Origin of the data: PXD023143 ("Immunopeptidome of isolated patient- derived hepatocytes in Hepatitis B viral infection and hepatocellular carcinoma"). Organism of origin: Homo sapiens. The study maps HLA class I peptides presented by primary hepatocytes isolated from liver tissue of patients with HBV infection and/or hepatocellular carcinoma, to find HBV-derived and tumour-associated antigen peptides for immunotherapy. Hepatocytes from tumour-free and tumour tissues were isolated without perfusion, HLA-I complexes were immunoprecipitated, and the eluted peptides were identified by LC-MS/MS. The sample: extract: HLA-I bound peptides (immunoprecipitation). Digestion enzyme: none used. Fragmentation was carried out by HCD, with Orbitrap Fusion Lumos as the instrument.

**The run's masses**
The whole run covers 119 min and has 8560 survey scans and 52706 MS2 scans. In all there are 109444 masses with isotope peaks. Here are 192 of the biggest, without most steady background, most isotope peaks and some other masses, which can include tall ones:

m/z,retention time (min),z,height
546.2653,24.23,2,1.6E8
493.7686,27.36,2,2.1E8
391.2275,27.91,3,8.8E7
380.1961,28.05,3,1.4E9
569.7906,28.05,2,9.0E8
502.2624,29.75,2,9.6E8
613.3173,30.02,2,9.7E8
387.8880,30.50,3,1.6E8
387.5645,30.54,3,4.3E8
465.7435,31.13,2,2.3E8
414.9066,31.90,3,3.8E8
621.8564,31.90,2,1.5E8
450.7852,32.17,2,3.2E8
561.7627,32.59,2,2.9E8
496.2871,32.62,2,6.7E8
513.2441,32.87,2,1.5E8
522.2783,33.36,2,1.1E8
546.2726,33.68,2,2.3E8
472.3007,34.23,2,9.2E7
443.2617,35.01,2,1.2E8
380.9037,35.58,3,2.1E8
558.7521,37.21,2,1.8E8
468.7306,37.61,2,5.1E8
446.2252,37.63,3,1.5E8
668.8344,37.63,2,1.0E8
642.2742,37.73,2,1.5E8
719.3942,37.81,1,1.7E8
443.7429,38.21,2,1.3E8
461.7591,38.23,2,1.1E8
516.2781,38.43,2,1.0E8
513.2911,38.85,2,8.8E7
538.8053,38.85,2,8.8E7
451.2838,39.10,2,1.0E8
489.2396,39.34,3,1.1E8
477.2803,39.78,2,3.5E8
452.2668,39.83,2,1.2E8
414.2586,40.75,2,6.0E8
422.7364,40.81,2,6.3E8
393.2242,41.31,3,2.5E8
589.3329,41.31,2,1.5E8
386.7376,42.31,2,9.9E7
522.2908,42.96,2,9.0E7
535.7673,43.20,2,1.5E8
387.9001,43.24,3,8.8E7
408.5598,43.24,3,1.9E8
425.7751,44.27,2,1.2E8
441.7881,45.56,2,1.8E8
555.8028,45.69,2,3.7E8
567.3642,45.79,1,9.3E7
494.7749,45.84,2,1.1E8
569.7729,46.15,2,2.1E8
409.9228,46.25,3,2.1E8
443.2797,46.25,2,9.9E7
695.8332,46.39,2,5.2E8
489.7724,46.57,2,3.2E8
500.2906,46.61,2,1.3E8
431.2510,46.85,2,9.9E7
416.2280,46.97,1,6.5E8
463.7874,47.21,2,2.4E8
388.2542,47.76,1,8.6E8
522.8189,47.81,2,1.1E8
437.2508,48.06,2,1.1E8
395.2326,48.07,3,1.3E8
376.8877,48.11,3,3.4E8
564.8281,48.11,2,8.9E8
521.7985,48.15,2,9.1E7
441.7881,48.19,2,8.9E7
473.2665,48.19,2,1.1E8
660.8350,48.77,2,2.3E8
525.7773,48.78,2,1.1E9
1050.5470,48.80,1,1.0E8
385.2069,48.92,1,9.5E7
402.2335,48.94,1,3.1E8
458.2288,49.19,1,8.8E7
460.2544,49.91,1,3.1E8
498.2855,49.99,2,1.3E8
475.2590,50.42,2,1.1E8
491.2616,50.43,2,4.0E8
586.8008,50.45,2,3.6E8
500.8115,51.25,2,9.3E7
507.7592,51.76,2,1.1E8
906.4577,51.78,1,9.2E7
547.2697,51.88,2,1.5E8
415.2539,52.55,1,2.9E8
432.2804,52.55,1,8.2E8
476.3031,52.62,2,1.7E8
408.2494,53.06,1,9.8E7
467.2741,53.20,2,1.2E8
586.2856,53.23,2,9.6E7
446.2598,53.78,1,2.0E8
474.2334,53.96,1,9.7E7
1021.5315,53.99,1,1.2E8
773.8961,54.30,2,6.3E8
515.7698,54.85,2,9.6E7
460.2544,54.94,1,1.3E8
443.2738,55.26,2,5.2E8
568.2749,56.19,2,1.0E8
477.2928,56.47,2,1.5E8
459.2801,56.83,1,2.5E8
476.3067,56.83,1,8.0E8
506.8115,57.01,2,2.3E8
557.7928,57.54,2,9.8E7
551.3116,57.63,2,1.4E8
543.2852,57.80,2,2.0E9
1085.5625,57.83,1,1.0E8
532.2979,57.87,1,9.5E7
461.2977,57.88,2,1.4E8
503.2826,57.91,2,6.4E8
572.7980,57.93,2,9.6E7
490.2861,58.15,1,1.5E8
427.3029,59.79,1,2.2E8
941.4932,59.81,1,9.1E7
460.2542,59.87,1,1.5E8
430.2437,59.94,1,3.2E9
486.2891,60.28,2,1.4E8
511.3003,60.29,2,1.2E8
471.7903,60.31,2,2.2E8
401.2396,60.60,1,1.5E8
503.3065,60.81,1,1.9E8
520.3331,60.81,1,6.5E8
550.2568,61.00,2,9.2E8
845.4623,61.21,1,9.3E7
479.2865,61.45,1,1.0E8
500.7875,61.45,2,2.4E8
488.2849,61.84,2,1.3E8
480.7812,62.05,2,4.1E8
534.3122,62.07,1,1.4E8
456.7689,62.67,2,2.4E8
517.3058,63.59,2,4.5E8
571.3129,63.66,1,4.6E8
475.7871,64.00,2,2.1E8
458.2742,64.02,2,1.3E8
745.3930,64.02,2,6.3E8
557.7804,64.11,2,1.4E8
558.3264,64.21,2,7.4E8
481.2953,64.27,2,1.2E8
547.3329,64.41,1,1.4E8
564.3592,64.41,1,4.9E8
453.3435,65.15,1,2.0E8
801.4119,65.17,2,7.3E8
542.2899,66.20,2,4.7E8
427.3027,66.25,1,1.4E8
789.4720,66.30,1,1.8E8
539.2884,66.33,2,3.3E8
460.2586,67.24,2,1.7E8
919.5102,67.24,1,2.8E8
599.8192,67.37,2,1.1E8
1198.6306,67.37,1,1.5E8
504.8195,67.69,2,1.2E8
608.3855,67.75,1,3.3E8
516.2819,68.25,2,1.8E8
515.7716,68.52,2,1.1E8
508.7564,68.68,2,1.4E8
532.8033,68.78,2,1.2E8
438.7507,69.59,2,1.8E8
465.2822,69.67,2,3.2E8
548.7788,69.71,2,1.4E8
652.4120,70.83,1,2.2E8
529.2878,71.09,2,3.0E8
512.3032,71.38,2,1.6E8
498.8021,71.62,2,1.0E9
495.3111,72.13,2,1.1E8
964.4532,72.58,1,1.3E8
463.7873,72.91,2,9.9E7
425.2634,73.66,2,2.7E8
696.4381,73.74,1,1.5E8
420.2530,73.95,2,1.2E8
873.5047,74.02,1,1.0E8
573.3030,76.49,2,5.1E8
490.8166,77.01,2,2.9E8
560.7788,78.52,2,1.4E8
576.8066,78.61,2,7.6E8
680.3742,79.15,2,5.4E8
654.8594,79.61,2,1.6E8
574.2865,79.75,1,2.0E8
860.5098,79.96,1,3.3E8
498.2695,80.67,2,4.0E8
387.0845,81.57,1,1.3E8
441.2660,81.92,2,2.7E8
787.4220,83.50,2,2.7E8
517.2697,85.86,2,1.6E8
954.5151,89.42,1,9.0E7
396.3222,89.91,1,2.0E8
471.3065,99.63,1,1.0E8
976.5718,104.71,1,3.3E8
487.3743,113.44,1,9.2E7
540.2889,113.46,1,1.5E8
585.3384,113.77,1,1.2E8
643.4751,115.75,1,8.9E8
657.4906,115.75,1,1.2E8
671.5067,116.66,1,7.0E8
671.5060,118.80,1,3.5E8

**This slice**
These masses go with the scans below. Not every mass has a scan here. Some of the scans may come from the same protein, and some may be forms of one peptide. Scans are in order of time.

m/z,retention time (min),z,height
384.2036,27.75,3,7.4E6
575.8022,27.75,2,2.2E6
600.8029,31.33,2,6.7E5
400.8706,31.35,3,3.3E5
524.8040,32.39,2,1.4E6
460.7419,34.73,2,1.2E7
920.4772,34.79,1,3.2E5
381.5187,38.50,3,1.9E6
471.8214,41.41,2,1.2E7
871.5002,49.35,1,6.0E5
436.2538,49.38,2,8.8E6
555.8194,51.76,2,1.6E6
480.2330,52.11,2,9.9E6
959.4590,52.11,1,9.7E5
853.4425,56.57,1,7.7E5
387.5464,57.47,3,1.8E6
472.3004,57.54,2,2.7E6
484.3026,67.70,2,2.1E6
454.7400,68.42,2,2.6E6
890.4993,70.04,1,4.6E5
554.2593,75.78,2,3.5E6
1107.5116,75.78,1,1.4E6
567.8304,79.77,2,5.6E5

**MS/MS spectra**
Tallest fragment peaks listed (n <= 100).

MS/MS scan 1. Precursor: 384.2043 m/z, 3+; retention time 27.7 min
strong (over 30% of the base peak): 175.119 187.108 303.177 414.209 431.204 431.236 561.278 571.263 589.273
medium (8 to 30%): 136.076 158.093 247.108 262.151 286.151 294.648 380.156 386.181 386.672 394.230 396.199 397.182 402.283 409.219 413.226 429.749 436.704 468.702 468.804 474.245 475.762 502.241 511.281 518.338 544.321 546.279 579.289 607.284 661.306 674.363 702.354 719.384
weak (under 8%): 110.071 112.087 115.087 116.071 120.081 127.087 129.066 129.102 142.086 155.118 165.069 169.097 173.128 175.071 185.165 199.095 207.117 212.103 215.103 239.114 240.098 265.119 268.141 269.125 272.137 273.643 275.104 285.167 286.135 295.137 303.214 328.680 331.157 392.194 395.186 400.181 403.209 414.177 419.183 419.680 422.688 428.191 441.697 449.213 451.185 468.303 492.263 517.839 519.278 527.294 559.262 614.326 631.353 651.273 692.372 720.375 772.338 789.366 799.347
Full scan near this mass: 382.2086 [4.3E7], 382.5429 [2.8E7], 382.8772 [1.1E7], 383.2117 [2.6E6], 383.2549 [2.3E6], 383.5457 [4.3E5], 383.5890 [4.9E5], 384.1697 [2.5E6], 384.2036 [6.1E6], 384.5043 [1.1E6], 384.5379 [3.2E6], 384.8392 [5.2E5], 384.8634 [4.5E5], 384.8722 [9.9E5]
Best hit: EYRASLQQR - 0.99
Protein: Protrudin (ZFYVE27, Q5T4F4)
Matched peaks: 175.119: y1, 303.177: y2, 431.236: y3, 544.321: y4, 631.353: y5, 429.749: y7^2, 511.281: y8^2, 449.213: b3, 607.284: b5, 158.093: y1-NH3, 285.167: y2-H2O, 286.151: y2-NH3, 413.226: y3-H2O, 414.209: y3-NH3, 527.294: y4-NH3, 614.326: y5-NH3, 275.104: b2-H2O, 431.204: b3-H2O, 502.241: b4-H2O, 589.273: b5-H2O, 295.137: b5-H2O^2, 702.354: b6-H2O, 265.119: a2, 579.289: a5, 112.087: Imm-R-NH3, 136.076: Imm-Y
Probably mixed in: DVM[Oxidation]QDHFSR, charge 3, m/z 384.17; its peaks: 215.103: b2, 262.151: y2, 409.219: y3, 546.279: y4, 661.306: y5, 789.366: y6

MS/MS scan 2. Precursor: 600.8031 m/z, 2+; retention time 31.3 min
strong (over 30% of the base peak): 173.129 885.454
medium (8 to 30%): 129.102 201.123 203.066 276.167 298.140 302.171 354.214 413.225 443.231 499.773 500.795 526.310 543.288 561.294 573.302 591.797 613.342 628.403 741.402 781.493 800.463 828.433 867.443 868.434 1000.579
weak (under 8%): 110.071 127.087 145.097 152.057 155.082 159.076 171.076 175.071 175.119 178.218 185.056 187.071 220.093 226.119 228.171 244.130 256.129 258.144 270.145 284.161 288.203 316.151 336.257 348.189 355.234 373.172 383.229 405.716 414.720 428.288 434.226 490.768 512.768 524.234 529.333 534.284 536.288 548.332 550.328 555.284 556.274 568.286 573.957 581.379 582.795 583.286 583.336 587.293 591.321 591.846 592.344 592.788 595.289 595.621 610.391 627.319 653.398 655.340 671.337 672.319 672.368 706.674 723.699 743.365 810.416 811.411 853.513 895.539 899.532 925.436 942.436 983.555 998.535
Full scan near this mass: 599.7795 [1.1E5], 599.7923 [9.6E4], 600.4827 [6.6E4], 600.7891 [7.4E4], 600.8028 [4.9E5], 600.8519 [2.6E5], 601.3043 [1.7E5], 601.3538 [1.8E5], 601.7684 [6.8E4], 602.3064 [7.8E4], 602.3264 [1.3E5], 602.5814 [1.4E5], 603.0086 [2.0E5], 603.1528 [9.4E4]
Best hit: DSLGSQSLHTR - 0.99
Protein: Rho guanine nucleotide exchange factor 7 (ARHGEF7, Q14155)
Matched peaks: 175.119: y1, 276.167: y2, 413.225: y3, 526.310: y4, 613.342: y5, 741.402: y6, 828.433: y7, 414.720: y7^2, 885.454: y8, 443.231: y8^2, 998.535: y9, 499.773: y9^2, 543.288: y10^2, 203.066: b2, 316.151: b3, 373.172: b4, 925.436: b9, 810.416: y7-H2O, 811.411: y7-NH3, 405.716: y7-H2O^2, 867.443: y8-H2O, 868.434: y8-NH3, 434.226: y8-H2O^2, 490.768: y9-H2O^2, 534.284: y10-H2O^2, 185.056: b2-H2O, 298.140: b3-H2O, 175.071: a2, 591.797: p-H2O^2, 173.129: int. SL-CO, 201.123: int. SL, 258.144: int. SLG, 110.071: Imm-H

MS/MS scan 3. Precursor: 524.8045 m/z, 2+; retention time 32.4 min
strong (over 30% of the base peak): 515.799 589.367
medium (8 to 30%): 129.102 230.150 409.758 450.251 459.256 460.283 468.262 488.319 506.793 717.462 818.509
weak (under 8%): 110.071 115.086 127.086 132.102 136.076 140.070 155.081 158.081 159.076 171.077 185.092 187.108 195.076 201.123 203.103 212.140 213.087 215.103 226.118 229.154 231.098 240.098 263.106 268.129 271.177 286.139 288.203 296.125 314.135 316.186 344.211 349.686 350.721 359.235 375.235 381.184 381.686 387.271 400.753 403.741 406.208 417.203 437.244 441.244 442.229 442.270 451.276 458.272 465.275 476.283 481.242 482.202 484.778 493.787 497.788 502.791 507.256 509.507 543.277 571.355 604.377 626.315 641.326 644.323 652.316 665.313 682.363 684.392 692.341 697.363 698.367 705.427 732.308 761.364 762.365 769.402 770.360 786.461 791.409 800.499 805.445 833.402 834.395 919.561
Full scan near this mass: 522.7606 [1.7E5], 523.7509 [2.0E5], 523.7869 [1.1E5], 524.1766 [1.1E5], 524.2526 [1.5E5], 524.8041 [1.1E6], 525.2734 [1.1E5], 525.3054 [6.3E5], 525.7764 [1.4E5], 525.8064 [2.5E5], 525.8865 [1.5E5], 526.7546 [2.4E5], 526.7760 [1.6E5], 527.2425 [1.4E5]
Best hit: ETTKTTVRI - 0.99
Protein: Sodium/calcium exchanger 1 (SLC8A1, P32418)
Matched peaks: 132.102: y1, 288.203: y2, 387.271: y3, 488.319: y4, 589.367: y5, 717.462: y6, 359.235: y6^2, 818.509: y7, 409.758: y7^2, 919.561: y8, 460.283: y8^2, 231.098: b2, 459.256: b8^2, 271.177: y2-NH3, 571.355: y5-H2O, 350.721: y6-NH3^2, 800.499: y7-H2O, 400.753: y7-H2O^2, 451.276: y8-H2O^2, 213.087: b2-H2O, 314.135: b3-H2O, 442.229: b4-H2O, 543.277: b5-H2O, 644.323: b6-H2O, 450.251: b8-H2O^2, 203.103: a2, 515.799: p-H2O^2, 201.123: int. TV, 212.140: int. TK-H2O, 230.150: int. TK, 458.272: int. TTVR

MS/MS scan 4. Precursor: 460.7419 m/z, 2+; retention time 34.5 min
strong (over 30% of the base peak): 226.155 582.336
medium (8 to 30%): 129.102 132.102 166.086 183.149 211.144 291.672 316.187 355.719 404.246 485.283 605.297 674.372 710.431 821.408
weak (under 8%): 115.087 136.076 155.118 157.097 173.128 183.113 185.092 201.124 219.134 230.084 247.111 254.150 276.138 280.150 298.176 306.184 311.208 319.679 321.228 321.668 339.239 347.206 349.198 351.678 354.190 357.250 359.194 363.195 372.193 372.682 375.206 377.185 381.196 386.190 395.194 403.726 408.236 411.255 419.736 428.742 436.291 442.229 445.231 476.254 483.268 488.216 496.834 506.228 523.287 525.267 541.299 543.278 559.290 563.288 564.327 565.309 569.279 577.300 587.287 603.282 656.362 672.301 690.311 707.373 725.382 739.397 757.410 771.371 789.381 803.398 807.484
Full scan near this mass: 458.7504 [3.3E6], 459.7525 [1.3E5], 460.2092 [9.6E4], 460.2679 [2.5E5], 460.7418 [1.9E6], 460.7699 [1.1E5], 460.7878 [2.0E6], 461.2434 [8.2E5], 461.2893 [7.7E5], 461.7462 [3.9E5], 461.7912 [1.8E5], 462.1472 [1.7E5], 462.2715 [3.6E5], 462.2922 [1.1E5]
Best hit: VM[Oxidation]KTEPSI - 0.99
Protein: DnaJ homolog subfamily C member 3 (DNAJC3, Q13217)
Matched peaks: 132.102: y1, 219.134: y2, 316.187: y3, 445.231: y4, 674.372: y6, 821.408: y7, 247.111: b2, 375.206: b3, 476.254: b4, 605.297: b5, 351.678: b6^2, 789.381: b7, 395.194: b7^2, 201.124: y2-H2O, 298.176: y3-H2O, 656.362: y6-H2O, 757.410: y7-CH4SO, 803.398: y7-H2O, 183.113: b2-CH4SO, 311.208: b3-CH4SO, 541.299: b5-CH4SO, 587.287: b5-H2O, 725.382: b7-CH4SO, 771.371: b7-H2O, 386.190: b7-H2O^2, 577.300: a5, 428.742: p-CH4SO^2, 359.194: int. KTE, 377.185: int. M[Oxidation]KT, 506.228: int. M[Oxidation]KTE

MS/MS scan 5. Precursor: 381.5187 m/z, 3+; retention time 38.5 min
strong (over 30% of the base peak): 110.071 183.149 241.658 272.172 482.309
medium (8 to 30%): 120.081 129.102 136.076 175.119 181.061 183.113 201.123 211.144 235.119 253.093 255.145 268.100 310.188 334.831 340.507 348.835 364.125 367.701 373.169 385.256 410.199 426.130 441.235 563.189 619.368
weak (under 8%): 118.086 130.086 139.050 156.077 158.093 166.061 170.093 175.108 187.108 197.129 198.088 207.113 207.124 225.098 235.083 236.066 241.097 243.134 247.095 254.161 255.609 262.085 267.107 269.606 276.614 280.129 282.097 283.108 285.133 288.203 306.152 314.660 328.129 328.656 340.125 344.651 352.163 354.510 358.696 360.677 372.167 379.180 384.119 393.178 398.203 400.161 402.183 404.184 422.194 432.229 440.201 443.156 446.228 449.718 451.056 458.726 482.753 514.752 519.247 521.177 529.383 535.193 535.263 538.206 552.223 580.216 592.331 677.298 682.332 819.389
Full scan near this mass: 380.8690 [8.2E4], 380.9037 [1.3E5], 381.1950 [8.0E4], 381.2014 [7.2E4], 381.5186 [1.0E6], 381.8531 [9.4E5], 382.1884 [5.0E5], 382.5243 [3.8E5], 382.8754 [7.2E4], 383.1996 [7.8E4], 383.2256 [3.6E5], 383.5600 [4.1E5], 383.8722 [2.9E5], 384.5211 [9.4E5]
Best hit: NM[Oxidation]FDHPIPR - 0.99
Protein: Ubiquitin recognition factor in ER-associated degradation protein 1 (UFD1, Q92890)
Matched peaks: 175.119: y1, 272.172: y2, 385.256: y3, 482.309: y4, 241.658: y4^2, 619.368: y5, 310.188: y5^2, 367.701: y6^2, 441.235: y7^2, 514.752: y8^2, 262.085: b2, 158.093: y1-NH3, 254.161: y2-H2O, 255.145: y2-NH3, 358.696: y6-H2O^2, 432.229: y7-H2O^2, 482.753: y8-CH4SO^2, 198.088: b2-CH4SO, 183.149: int. PI-CO, 207.124: int. HP-CO, 211.144: int. PI, 225.098: int. DH-CO, 235.119: int. HP, 253.093: int. DH, 400.161: int. FDH, 110.071: Imm-H, 120.081: Imm-F

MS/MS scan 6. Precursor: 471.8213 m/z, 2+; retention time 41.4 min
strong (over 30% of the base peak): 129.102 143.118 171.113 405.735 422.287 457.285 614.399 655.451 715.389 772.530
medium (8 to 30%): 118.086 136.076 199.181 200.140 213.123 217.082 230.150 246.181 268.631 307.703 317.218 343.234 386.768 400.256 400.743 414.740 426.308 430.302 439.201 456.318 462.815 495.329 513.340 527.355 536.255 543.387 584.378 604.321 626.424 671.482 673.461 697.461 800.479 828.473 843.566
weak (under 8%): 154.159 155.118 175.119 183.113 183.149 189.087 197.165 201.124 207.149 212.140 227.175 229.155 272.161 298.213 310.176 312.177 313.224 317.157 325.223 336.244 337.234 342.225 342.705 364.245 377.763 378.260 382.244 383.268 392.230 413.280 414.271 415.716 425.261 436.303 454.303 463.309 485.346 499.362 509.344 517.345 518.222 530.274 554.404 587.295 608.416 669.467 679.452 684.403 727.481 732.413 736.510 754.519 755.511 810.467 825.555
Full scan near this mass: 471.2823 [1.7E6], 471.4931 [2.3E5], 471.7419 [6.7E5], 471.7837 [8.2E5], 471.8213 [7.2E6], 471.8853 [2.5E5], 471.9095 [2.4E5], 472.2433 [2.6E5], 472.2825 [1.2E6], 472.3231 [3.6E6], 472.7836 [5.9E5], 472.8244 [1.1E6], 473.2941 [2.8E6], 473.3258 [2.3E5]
Best hit: AVTKIIAKV - 0.99
Protein: Alpha-aminoadipic semialdehyde dehydrogenase (ALDH7A1, P49419)
Matched peaks: 118.086: y1, 246.181: y2, 317.218: y3, 430.302: y4, 543.387: y5, 671.482: y6, 336.244: y6^2, 772.530: y7, 386.768: y7^2, 436.303: y8^2, 171.113: b2, 272.161: b3, 400.256: b4, 513.340: b5, 626.424: b6, 697.461: b7, 825.555: b8, 413.280: b8^2, 229.155: y2-NH3, 754.519: y7-H2O, 377.763: y7-H2O^2, 378.260: y7-NH3^2, 382.244: b4-H2O, 495.329: b5-H2O, 608.416: b6-H2O, 679.452: b7-H2O, 143.118: a2, 485.346: a5, 669.467: a7, 462.815: p-H2O^2, 463.309: p-NH3^2, 298.213: int. IIA, 313.224: int. IAK, 325.223: int. TKI-H2O, 343.234: int. TKI, 426.308: int. KIIA, 456.318: int. TKII

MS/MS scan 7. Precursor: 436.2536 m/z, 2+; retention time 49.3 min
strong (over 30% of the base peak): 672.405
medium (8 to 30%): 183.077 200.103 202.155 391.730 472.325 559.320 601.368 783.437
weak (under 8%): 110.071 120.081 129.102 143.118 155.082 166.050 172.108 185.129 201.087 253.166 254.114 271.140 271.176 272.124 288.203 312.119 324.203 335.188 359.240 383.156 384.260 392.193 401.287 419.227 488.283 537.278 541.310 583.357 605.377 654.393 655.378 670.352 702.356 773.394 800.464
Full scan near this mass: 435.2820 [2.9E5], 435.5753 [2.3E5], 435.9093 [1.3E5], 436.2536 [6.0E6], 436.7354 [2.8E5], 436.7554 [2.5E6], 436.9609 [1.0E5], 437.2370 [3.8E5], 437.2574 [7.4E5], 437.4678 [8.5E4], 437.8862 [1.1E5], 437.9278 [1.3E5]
Best hit: AQAEALRI - 0.99
Protein: Chromobox protein homolog 6 (CBX6, O95503)
Matched peaks: 288.203: y2, 401.287: y3, 472.325: y4, 601.368: y5, 672.405: y6, 800.464: y7, 200.103: b2, 271.140: b3, 271.176: y2-NH3, 384.260: y3-NH3, 583.357: y5-H2O, 654.393: y6-H2O, 655.378: y6-NH3, 783.437: y7-NH3, 391.730: y7-H2O^2, 183.077: b2-NH3, 254.114: b3-NH3, 383.156: b4-NH3, 172.108: a2, 185.129: int. AL, 201.087: int. AE, 272.124: int. AEA

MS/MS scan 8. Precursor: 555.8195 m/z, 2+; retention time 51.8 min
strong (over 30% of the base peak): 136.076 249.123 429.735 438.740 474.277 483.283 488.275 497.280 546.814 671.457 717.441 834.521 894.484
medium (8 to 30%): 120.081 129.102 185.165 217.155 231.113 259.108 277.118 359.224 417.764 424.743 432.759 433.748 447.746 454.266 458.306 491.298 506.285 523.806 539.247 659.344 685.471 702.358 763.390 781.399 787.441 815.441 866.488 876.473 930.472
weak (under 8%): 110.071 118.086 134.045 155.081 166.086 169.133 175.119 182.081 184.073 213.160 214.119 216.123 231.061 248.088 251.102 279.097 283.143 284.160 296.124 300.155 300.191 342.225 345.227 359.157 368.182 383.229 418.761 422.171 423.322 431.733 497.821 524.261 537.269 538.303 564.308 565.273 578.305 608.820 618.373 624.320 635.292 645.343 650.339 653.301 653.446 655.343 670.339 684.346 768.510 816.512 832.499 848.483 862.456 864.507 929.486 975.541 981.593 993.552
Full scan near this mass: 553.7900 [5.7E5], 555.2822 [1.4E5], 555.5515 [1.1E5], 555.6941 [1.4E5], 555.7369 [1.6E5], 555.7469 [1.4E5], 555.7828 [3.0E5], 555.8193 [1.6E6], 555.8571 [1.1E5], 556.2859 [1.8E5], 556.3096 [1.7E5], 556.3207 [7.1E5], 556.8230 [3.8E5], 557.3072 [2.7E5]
Best hit: EFYGRKLVV - 0.99
Protein: Diphthine methyl ester synthase (DPH5, Q9H2P9)
Matched peaks: 118.086: y1, 217.155: y2, 671.457: y6, 834.521: y7, 417.764: y7^2, 981.593: y8, 491.298: y8^2, 277.118: b2, 653.301: b5, 781.399: b6, 894.484: b7, 447.746: b7^2, 993.552: b8, 497.280: b8^2, 259.108: b2-H2O, 422.171: b3-H2O, 635.292: b5-H2O, 763.390: b6-H2O, 876.473: b7-H2O, 438.740: b7-H2O^2, 975.541: b8-H2O, 488.275: b8-H2O^2, 249.123: a2, 866.488: a7, 546.814: p-H2O^2, 185.165: int. LV-CO, 213.160: int. LV, 342.225: int. GRK, 524.261: int. FYGR, 120.081: Imm-F, 136.076: Imm-Y

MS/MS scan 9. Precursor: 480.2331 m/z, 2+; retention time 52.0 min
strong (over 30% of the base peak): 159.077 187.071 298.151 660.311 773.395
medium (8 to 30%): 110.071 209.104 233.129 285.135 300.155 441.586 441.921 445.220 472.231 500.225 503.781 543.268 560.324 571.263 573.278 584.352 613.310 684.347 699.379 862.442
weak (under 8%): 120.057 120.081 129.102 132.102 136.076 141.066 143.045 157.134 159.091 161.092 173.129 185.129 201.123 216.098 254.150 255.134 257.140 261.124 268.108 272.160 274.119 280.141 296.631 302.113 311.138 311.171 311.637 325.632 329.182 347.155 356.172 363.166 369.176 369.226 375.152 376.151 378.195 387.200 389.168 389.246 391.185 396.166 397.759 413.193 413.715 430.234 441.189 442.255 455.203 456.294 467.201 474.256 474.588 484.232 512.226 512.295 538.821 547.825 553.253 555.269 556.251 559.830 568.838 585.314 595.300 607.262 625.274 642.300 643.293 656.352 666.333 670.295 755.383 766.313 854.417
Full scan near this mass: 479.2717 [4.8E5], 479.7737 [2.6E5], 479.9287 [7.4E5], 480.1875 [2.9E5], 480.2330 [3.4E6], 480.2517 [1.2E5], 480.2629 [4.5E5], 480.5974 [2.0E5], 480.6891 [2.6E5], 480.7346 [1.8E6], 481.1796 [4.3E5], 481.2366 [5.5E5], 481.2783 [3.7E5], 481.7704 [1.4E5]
Best hit: DALSQFHAA - 0.99
Protein: DnaJ homolog subfamily C member 3 (DNAJC3, Q13217)
Matched peaks: 161.092: y2, 298.151: y3, 445.220: y4, 573.278: y5, 660.311: y6, 773.395: y7, 387.200: y7^2, 187.071: b2, 300.155: b3, 280.141: y3-H2O, 556.251: y5-NH3, 642.300: y6-H2O, 755.383: y7-H2O, 378.195: y7-H2O^2, 413.715: y8-H2O^2, 369.176: b4-H2O, 391.185: b7-H2O^2, 159.077: a2, 272.160: a3, 157.134: int. AL-CO, 173.129: int. LS-CO, 185.129: int. AL, 201.123: int. LS, 209.104: int. HA, 216.098: int. SQ, 257.140: int. FH-CO, 285.135: int. FH, 311.171: int. LSQ-H2O, 329.182: int. LSQ, 356.172: int. FHA, 363.166: int. SQF, 413.193: int. QFH, 484.232: int. QFHA, 500.225: int. SQFH, 110.071: Imm-H, 120.081: Imm-F

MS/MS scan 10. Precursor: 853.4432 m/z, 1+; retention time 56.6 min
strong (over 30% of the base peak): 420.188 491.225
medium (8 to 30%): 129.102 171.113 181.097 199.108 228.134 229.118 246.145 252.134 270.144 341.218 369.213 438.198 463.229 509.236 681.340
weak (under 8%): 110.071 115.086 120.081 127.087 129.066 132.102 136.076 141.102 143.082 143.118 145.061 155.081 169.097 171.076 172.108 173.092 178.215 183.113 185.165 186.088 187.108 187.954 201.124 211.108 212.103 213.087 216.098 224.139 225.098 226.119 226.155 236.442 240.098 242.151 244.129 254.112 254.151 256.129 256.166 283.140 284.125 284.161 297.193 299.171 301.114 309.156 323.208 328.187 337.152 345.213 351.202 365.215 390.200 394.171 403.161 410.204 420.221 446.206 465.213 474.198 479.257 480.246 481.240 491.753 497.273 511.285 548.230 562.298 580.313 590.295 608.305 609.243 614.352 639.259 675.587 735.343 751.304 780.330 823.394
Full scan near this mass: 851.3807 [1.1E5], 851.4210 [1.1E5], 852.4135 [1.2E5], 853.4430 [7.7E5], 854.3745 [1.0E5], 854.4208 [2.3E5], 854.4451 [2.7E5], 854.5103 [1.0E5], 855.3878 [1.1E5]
Best hit: [Gln->pyro-Glu]-QQPTAVQV - 0.99
Protein: Nuclear transcription factor Y subunit gamma (NFYC, Q13952)
Matched peaks: 246.145: y2, 345.213: y3, 614.352: y6, 240.098: b2, 337.152: b3, 438.198: b4, 509.236: b5, 608.305: b6, 228.134: y2-H2O, 420.188: b4-H2O, 491.225: b5-H2O, 590.295: b6-H2O, 212.103: a2, 309.156: a3, 410.204: a4, 481.240: a5, 580.313: a6, 143.118: int. AV-CO, 155.081: int. TA-H2O, 171.113: int. AV, 173.092: int. TA, 181.097: int. PT-H2O, 199.108: int. PT, 226.119: int. QP, 252.134: int. PTA-H2O, 270.144: int. PTA, 299.171: int. AVQ, 369.213: int. PTAV, 497.273: int. PTAVQ

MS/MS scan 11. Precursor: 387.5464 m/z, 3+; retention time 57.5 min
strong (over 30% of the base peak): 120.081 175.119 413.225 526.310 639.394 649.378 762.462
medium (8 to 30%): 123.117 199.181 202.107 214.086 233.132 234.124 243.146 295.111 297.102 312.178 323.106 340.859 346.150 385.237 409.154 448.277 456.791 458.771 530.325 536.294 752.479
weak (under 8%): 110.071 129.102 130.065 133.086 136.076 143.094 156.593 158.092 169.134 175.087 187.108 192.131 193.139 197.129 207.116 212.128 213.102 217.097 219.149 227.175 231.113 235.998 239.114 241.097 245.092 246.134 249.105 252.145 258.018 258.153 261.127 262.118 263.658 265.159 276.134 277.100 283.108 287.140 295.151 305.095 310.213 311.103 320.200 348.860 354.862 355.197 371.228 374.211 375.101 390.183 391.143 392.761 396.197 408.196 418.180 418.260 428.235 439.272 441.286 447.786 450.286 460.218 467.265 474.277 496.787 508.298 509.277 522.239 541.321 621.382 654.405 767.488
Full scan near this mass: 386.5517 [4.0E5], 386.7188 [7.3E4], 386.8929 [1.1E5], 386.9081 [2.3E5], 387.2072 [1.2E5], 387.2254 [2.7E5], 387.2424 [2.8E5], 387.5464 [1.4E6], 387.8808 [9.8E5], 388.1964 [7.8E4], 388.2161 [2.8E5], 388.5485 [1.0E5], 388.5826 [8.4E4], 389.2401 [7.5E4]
Best hit: NFM[Oxidation]LIITHR - 0.99
Protein: FAS-associated factor 1 (FAF1, Q9UNN5)
Matched peaks: 175.119: y1, 312.178: y2, 156.593: y2^2, 413.225: y3, 207.116: y3^2, 526.310: y4, 263.658: y4^2, 639.394: y5, 320.200: y5^2, 752.479: y6, 262.118: b2, 409.154: b3, 522.239: b4, 158.092: y1-NH3, 295.151: y2-NH3, 396.197: y3-NH3, 508.298: y4-H2O, 621.382: y5-H2O, 245.092: b2-NH3, 391.143: b3-H2O, 234.124: a2, 199.181: int. LI-CO, 227.175: int. LI, 233.132: int. M[Oxidation]L-CO, 239.114: int. TH, 261.127: int. M[Oxidation]L, 295.111: int. FM[Oxidation], 374.211: int. M[Oxidation]LI, 408.196: int. FM[Oxidation]L, 110.071: Imm-H, 120.081: Imm-F

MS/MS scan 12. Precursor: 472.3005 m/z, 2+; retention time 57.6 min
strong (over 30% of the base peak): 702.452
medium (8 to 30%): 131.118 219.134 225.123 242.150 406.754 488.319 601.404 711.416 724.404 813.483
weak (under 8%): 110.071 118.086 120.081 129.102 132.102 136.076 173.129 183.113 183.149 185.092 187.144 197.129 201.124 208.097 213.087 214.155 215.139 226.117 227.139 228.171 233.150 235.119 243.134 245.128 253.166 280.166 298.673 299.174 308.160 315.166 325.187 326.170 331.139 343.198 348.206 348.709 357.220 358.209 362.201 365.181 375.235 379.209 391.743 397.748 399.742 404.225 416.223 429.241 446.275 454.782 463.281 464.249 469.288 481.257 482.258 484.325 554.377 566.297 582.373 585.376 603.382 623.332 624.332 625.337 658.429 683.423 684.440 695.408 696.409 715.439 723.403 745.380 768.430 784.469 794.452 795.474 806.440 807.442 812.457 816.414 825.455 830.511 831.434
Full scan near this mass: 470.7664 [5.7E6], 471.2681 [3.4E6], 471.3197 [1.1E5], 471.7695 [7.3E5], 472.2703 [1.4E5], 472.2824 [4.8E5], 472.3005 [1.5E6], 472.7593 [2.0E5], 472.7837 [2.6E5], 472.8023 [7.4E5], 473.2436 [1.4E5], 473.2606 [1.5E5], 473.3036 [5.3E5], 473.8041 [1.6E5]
Best hit: LQTILRTV - 0.99
Protein: Pseudokinase FAM20A (FAM20A, Q96MK3)
Matched peaks: 118.086: y1, 219.134: y2, 375.235: y3, 488.319: y4, 601.404: y5, 702.452: y6, 830.511: y7, 242.150: b2, 343.198: b3, 201.124: y2-H2O, 358.209: y3-NH3, 684.440: y6-H2O, 813.483: y7-NH3, 406.754: y7-H2O^2, 225.123: b2-NH3, 325.187: b3-H2O, 326.170: b3-NH3, 214.155: a2, 187.144: int. TI-CO, 197.129: int. TI-H2O, 215.139: int. TI, 484.325: int. TILR

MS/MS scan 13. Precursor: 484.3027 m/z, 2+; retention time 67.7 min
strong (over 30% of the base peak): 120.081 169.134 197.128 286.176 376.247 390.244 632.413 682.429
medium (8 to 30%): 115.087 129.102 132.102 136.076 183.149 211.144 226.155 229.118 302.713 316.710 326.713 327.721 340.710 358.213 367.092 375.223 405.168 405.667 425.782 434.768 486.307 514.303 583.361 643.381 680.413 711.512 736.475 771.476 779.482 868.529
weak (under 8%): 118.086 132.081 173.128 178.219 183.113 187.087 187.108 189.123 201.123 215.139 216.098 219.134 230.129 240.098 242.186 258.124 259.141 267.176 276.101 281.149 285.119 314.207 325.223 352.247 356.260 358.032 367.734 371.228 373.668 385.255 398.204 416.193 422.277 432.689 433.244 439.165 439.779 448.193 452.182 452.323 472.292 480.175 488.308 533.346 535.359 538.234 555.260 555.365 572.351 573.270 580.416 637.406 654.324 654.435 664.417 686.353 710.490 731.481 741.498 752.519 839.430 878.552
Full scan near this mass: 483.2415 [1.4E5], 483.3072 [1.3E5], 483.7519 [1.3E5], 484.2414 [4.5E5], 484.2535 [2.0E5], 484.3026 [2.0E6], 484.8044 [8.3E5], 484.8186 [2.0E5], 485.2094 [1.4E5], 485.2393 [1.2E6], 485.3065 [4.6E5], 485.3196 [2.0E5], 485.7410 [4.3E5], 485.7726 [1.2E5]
Best hit: VPKPLFPVA - 0.99
Protein: Mannose-1-phosphate guanylyltransferase regulatory subunit alpha (GMPPA, Q96IJ6)
Matched peaks: 189.123: y2, 286.176: y3, 433.244: y4, 643.381: y6, 771.476: y7, 868.529: y8, 434.768: y8^2, 197.128: b2, 325.223: b3, 422.277: b4, 535.359: b5, 682.429: b6, 779.482: b7, 390.244: b7^2, 878.552: b8, 439.779: b8^2, 664.417: b6-H2O, 169.134: a2, 654.435: a6, 358.213: int. PLF, 486.307: int. KPLF, 583.361: int. PKPLF, 680.413: int. PKPLFP, 120.081: Imm-F

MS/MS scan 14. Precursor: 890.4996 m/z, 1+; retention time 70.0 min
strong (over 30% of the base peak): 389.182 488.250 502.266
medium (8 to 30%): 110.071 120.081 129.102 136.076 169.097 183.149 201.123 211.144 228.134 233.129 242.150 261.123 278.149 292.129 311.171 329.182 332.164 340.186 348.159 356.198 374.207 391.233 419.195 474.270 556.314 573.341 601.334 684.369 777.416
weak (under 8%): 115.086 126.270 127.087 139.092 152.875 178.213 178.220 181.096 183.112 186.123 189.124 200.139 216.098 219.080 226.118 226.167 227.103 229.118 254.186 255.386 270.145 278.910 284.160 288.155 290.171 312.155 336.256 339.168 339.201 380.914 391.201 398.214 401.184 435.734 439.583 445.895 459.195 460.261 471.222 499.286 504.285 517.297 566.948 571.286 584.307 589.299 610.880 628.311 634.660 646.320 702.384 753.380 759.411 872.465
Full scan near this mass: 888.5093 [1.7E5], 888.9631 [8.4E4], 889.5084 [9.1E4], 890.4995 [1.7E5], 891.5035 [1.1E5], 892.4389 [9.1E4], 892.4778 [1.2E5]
Best hit: PLYNLTGL - 0.55; or LPYQVTGI - 0.35
Matched peaks (best match): 189.124: y2, 290.171: y3, 517.297: y5, 211.144: b2, 374.207: b3, 488.250: b4, 601.334: b5, 702.384: b6, 759.411: b7, 499.286: y5-H2O, 471.222: b4-NH3, 584.307: b5-NH3, 684.369: b6-H2O, 183.149: a2, 573.341: a5, 311.171: int. NLT-H2O, 329.182: int. NLT, 504.285: int. LYNL, 136.076: Imm-Y

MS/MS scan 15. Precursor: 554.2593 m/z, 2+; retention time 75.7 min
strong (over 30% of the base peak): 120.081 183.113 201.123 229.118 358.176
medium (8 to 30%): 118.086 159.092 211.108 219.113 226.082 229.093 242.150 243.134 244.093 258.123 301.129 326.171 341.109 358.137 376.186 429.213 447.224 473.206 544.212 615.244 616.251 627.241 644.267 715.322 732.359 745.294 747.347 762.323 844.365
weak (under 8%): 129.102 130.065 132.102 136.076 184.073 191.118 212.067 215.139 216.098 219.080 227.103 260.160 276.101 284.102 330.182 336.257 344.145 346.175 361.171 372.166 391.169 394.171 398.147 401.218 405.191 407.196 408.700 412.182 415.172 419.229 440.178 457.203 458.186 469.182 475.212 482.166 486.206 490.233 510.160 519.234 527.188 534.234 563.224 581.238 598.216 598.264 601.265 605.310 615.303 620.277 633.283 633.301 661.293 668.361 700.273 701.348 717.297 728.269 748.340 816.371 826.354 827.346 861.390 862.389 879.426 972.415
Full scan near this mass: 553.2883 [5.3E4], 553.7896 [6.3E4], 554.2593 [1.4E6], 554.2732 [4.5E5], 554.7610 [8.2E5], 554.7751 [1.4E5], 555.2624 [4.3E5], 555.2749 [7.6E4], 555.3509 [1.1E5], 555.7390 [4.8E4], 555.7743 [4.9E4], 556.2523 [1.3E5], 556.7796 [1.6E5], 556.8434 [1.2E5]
Best hit: EVFAWNNEV - 0.99
Protein: Alpha-aminoadipic semialdehyde dehydrogenase (ALDH7A1, P49419)
Matched peaks: 118.086: y1, 361.171: y3, 475.212: y4, 661.293: y5, 229.118: b2, 376.186: b3, 447.224: b4, 633.301: b5, 747.347: b6, 861.390: b7, 344.145: y3-NH3, 457.203: y4-H2O, 458.186: y4-NH3, 644.267: y5-NH3, 211.108: b2-H2O, 358.176: b3-H2O, 429.213: b4-H2O, 844.365: b7-NH3, 972.415: b8-H2O, 201.123: a2, 419.229: a4, 605.310: a5, 191.118: int. FA-CO, 216.098: int. NE-CO, 219.113: int. FA, 226.082: int. NE-H2O, 229.093: int. NN, 244.093: int. NE, 258.123: int. AW, 301.129: int. WN, 358.137: int. NNE, 372.166: int. AWN, 405.191: int. FAW, 415.172: int. WNN, 486.206: int. AWNN, 519.234: int. FAWN, 544.212: int. WNNE, 120.081: Imm-F, 159.092: Imm-W, 862.389: b7 M+1
Probably mixed in: EVFPEVM[Oxidation]QL, charge 2, m/z 554.27; its peaks: 132.102: y1, 260.160: y2, 407.196: y3, 701.348: b6, 732.359: y6, 879.426: y7

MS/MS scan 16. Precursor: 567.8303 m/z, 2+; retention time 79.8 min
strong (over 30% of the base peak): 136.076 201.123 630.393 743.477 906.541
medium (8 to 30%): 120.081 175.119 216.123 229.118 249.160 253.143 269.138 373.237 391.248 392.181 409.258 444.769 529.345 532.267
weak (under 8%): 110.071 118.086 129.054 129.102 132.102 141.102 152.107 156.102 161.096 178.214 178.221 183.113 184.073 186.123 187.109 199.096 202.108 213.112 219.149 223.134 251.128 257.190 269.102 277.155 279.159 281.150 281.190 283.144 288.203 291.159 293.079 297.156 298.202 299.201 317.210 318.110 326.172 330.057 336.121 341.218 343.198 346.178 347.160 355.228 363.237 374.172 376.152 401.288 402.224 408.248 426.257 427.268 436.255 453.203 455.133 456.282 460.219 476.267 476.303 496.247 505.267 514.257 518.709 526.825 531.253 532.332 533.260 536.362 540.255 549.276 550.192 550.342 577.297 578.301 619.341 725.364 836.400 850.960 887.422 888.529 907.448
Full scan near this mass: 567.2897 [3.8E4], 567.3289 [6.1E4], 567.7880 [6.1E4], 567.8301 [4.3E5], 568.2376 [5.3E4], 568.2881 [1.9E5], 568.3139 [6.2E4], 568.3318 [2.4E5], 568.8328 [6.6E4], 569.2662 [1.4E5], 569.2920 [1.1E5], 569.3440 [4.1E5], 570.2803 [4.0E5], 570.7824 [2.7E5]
Best hit: DIYLTQILR - 0.99
Protein: Nipped-B-like protein (NIPBL, Q6KC79)
Matched peaks: 175.119: y1, 288.203: y2, 401.288: y3, 529.345: y4, 630.393: y5, 743.477: y6, 906.541: y7, 229.118: b2, 392.181: b3, 505.267: b4, 363.237: y6-H2O^2, 888.529: y7-H2O, 444.769: y7-H2O^2, 374.172: b3-H2O, 201.123: a2, 249.160: int. IY-CO, 277.155: int. IY, 343.198: int. LTQ, 456.282: int. LTQI, 136.076: Imm-Y

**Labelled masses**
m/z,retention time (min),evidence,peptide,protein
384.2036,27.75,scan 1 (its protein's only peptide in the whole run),EYRASLQQR,ZFYVE27 (rests on one peptide)
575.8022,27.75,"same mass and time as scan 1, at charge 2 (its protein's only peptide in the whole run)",EYRASLQQR,ZFYVE27 (rests on one peptide)
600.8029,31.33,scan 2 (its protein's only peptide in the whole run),DSLGSQSLHTR,ARHGEF7 (rests on one peptide)
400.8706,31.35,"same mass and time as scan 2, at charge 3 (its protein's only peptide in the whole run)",DSLGSQSLHTR,ARHGEF7 (rests on one peptide)
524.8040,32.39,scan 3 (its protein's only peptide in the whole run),ETTKTTVRI,SLC8A1 (rests on one peptide)
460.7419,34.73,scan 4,VM[Oxidation]KTEPSI,DNAJC3
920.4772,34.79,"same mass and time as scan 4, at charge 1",VM[Oxidation]KTEPSI,DNAJC3
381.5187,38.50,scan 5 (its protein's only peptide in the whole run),NM[Oxidation]FDHPIPR,UFD1 (rests on one peptide)
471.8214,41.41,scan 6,AVTKIIAKV,ALDH7A1
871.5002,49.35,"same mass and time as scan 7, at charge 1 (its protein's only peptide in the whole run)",AQAEALRI,CBX6 (rests on one peptide)
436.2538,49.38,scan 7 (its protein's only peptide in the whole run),AQAEALRI,CBX6 (rests on one peptide)
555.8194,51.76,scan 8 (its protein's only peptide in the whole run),EFYGRKLVV,DPH5 (rests on one peptide)
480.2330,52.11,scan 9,DALSQFHAA,DNAJC3
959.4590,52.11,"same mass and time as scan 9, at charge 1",DALSQFHAA,DNAJC3
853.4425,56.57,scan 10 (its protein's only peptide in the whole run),[Gln->pyro-Glu]-QQPTAVQV,NFYC (rests on one peptide)
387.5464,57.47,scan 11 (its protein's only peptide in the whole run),NFM[Oxidation]LIITHR,FAF1 (rests on one peptide)
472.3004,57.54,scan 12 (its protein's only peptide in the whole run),LQTILRTV,FAM20A (rests on one peptide)
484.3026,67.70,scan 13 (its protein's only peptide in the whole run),VPKPLFPVA,GMPPA (rests on one peptide)
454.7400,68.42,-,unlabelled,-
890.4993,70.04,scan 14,PLYNLTGL (uncertain),-
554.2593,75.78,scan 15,EVFAWNNEV,ALDH7A1
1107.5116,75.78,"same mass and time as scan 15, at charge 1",EVFAWNNEV,ALDH7A1
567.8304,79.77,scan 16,DIYLTQILR,NIPBL

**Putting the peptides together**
- Scans 4 and 9: 2 peptides of DnaJ homolog subfamily C member 3 (DNAJC3, Q13217). These scans cover residues 55-63 and 294-301 of its 504 residues.
- Scans 6 and 15: 2 peptides of Alpha-aminoadipic semialdehyde dehydrogenase (ALDH7A1, P49419). These scans cover residues 229-237 and 443-451 of its 539 residues.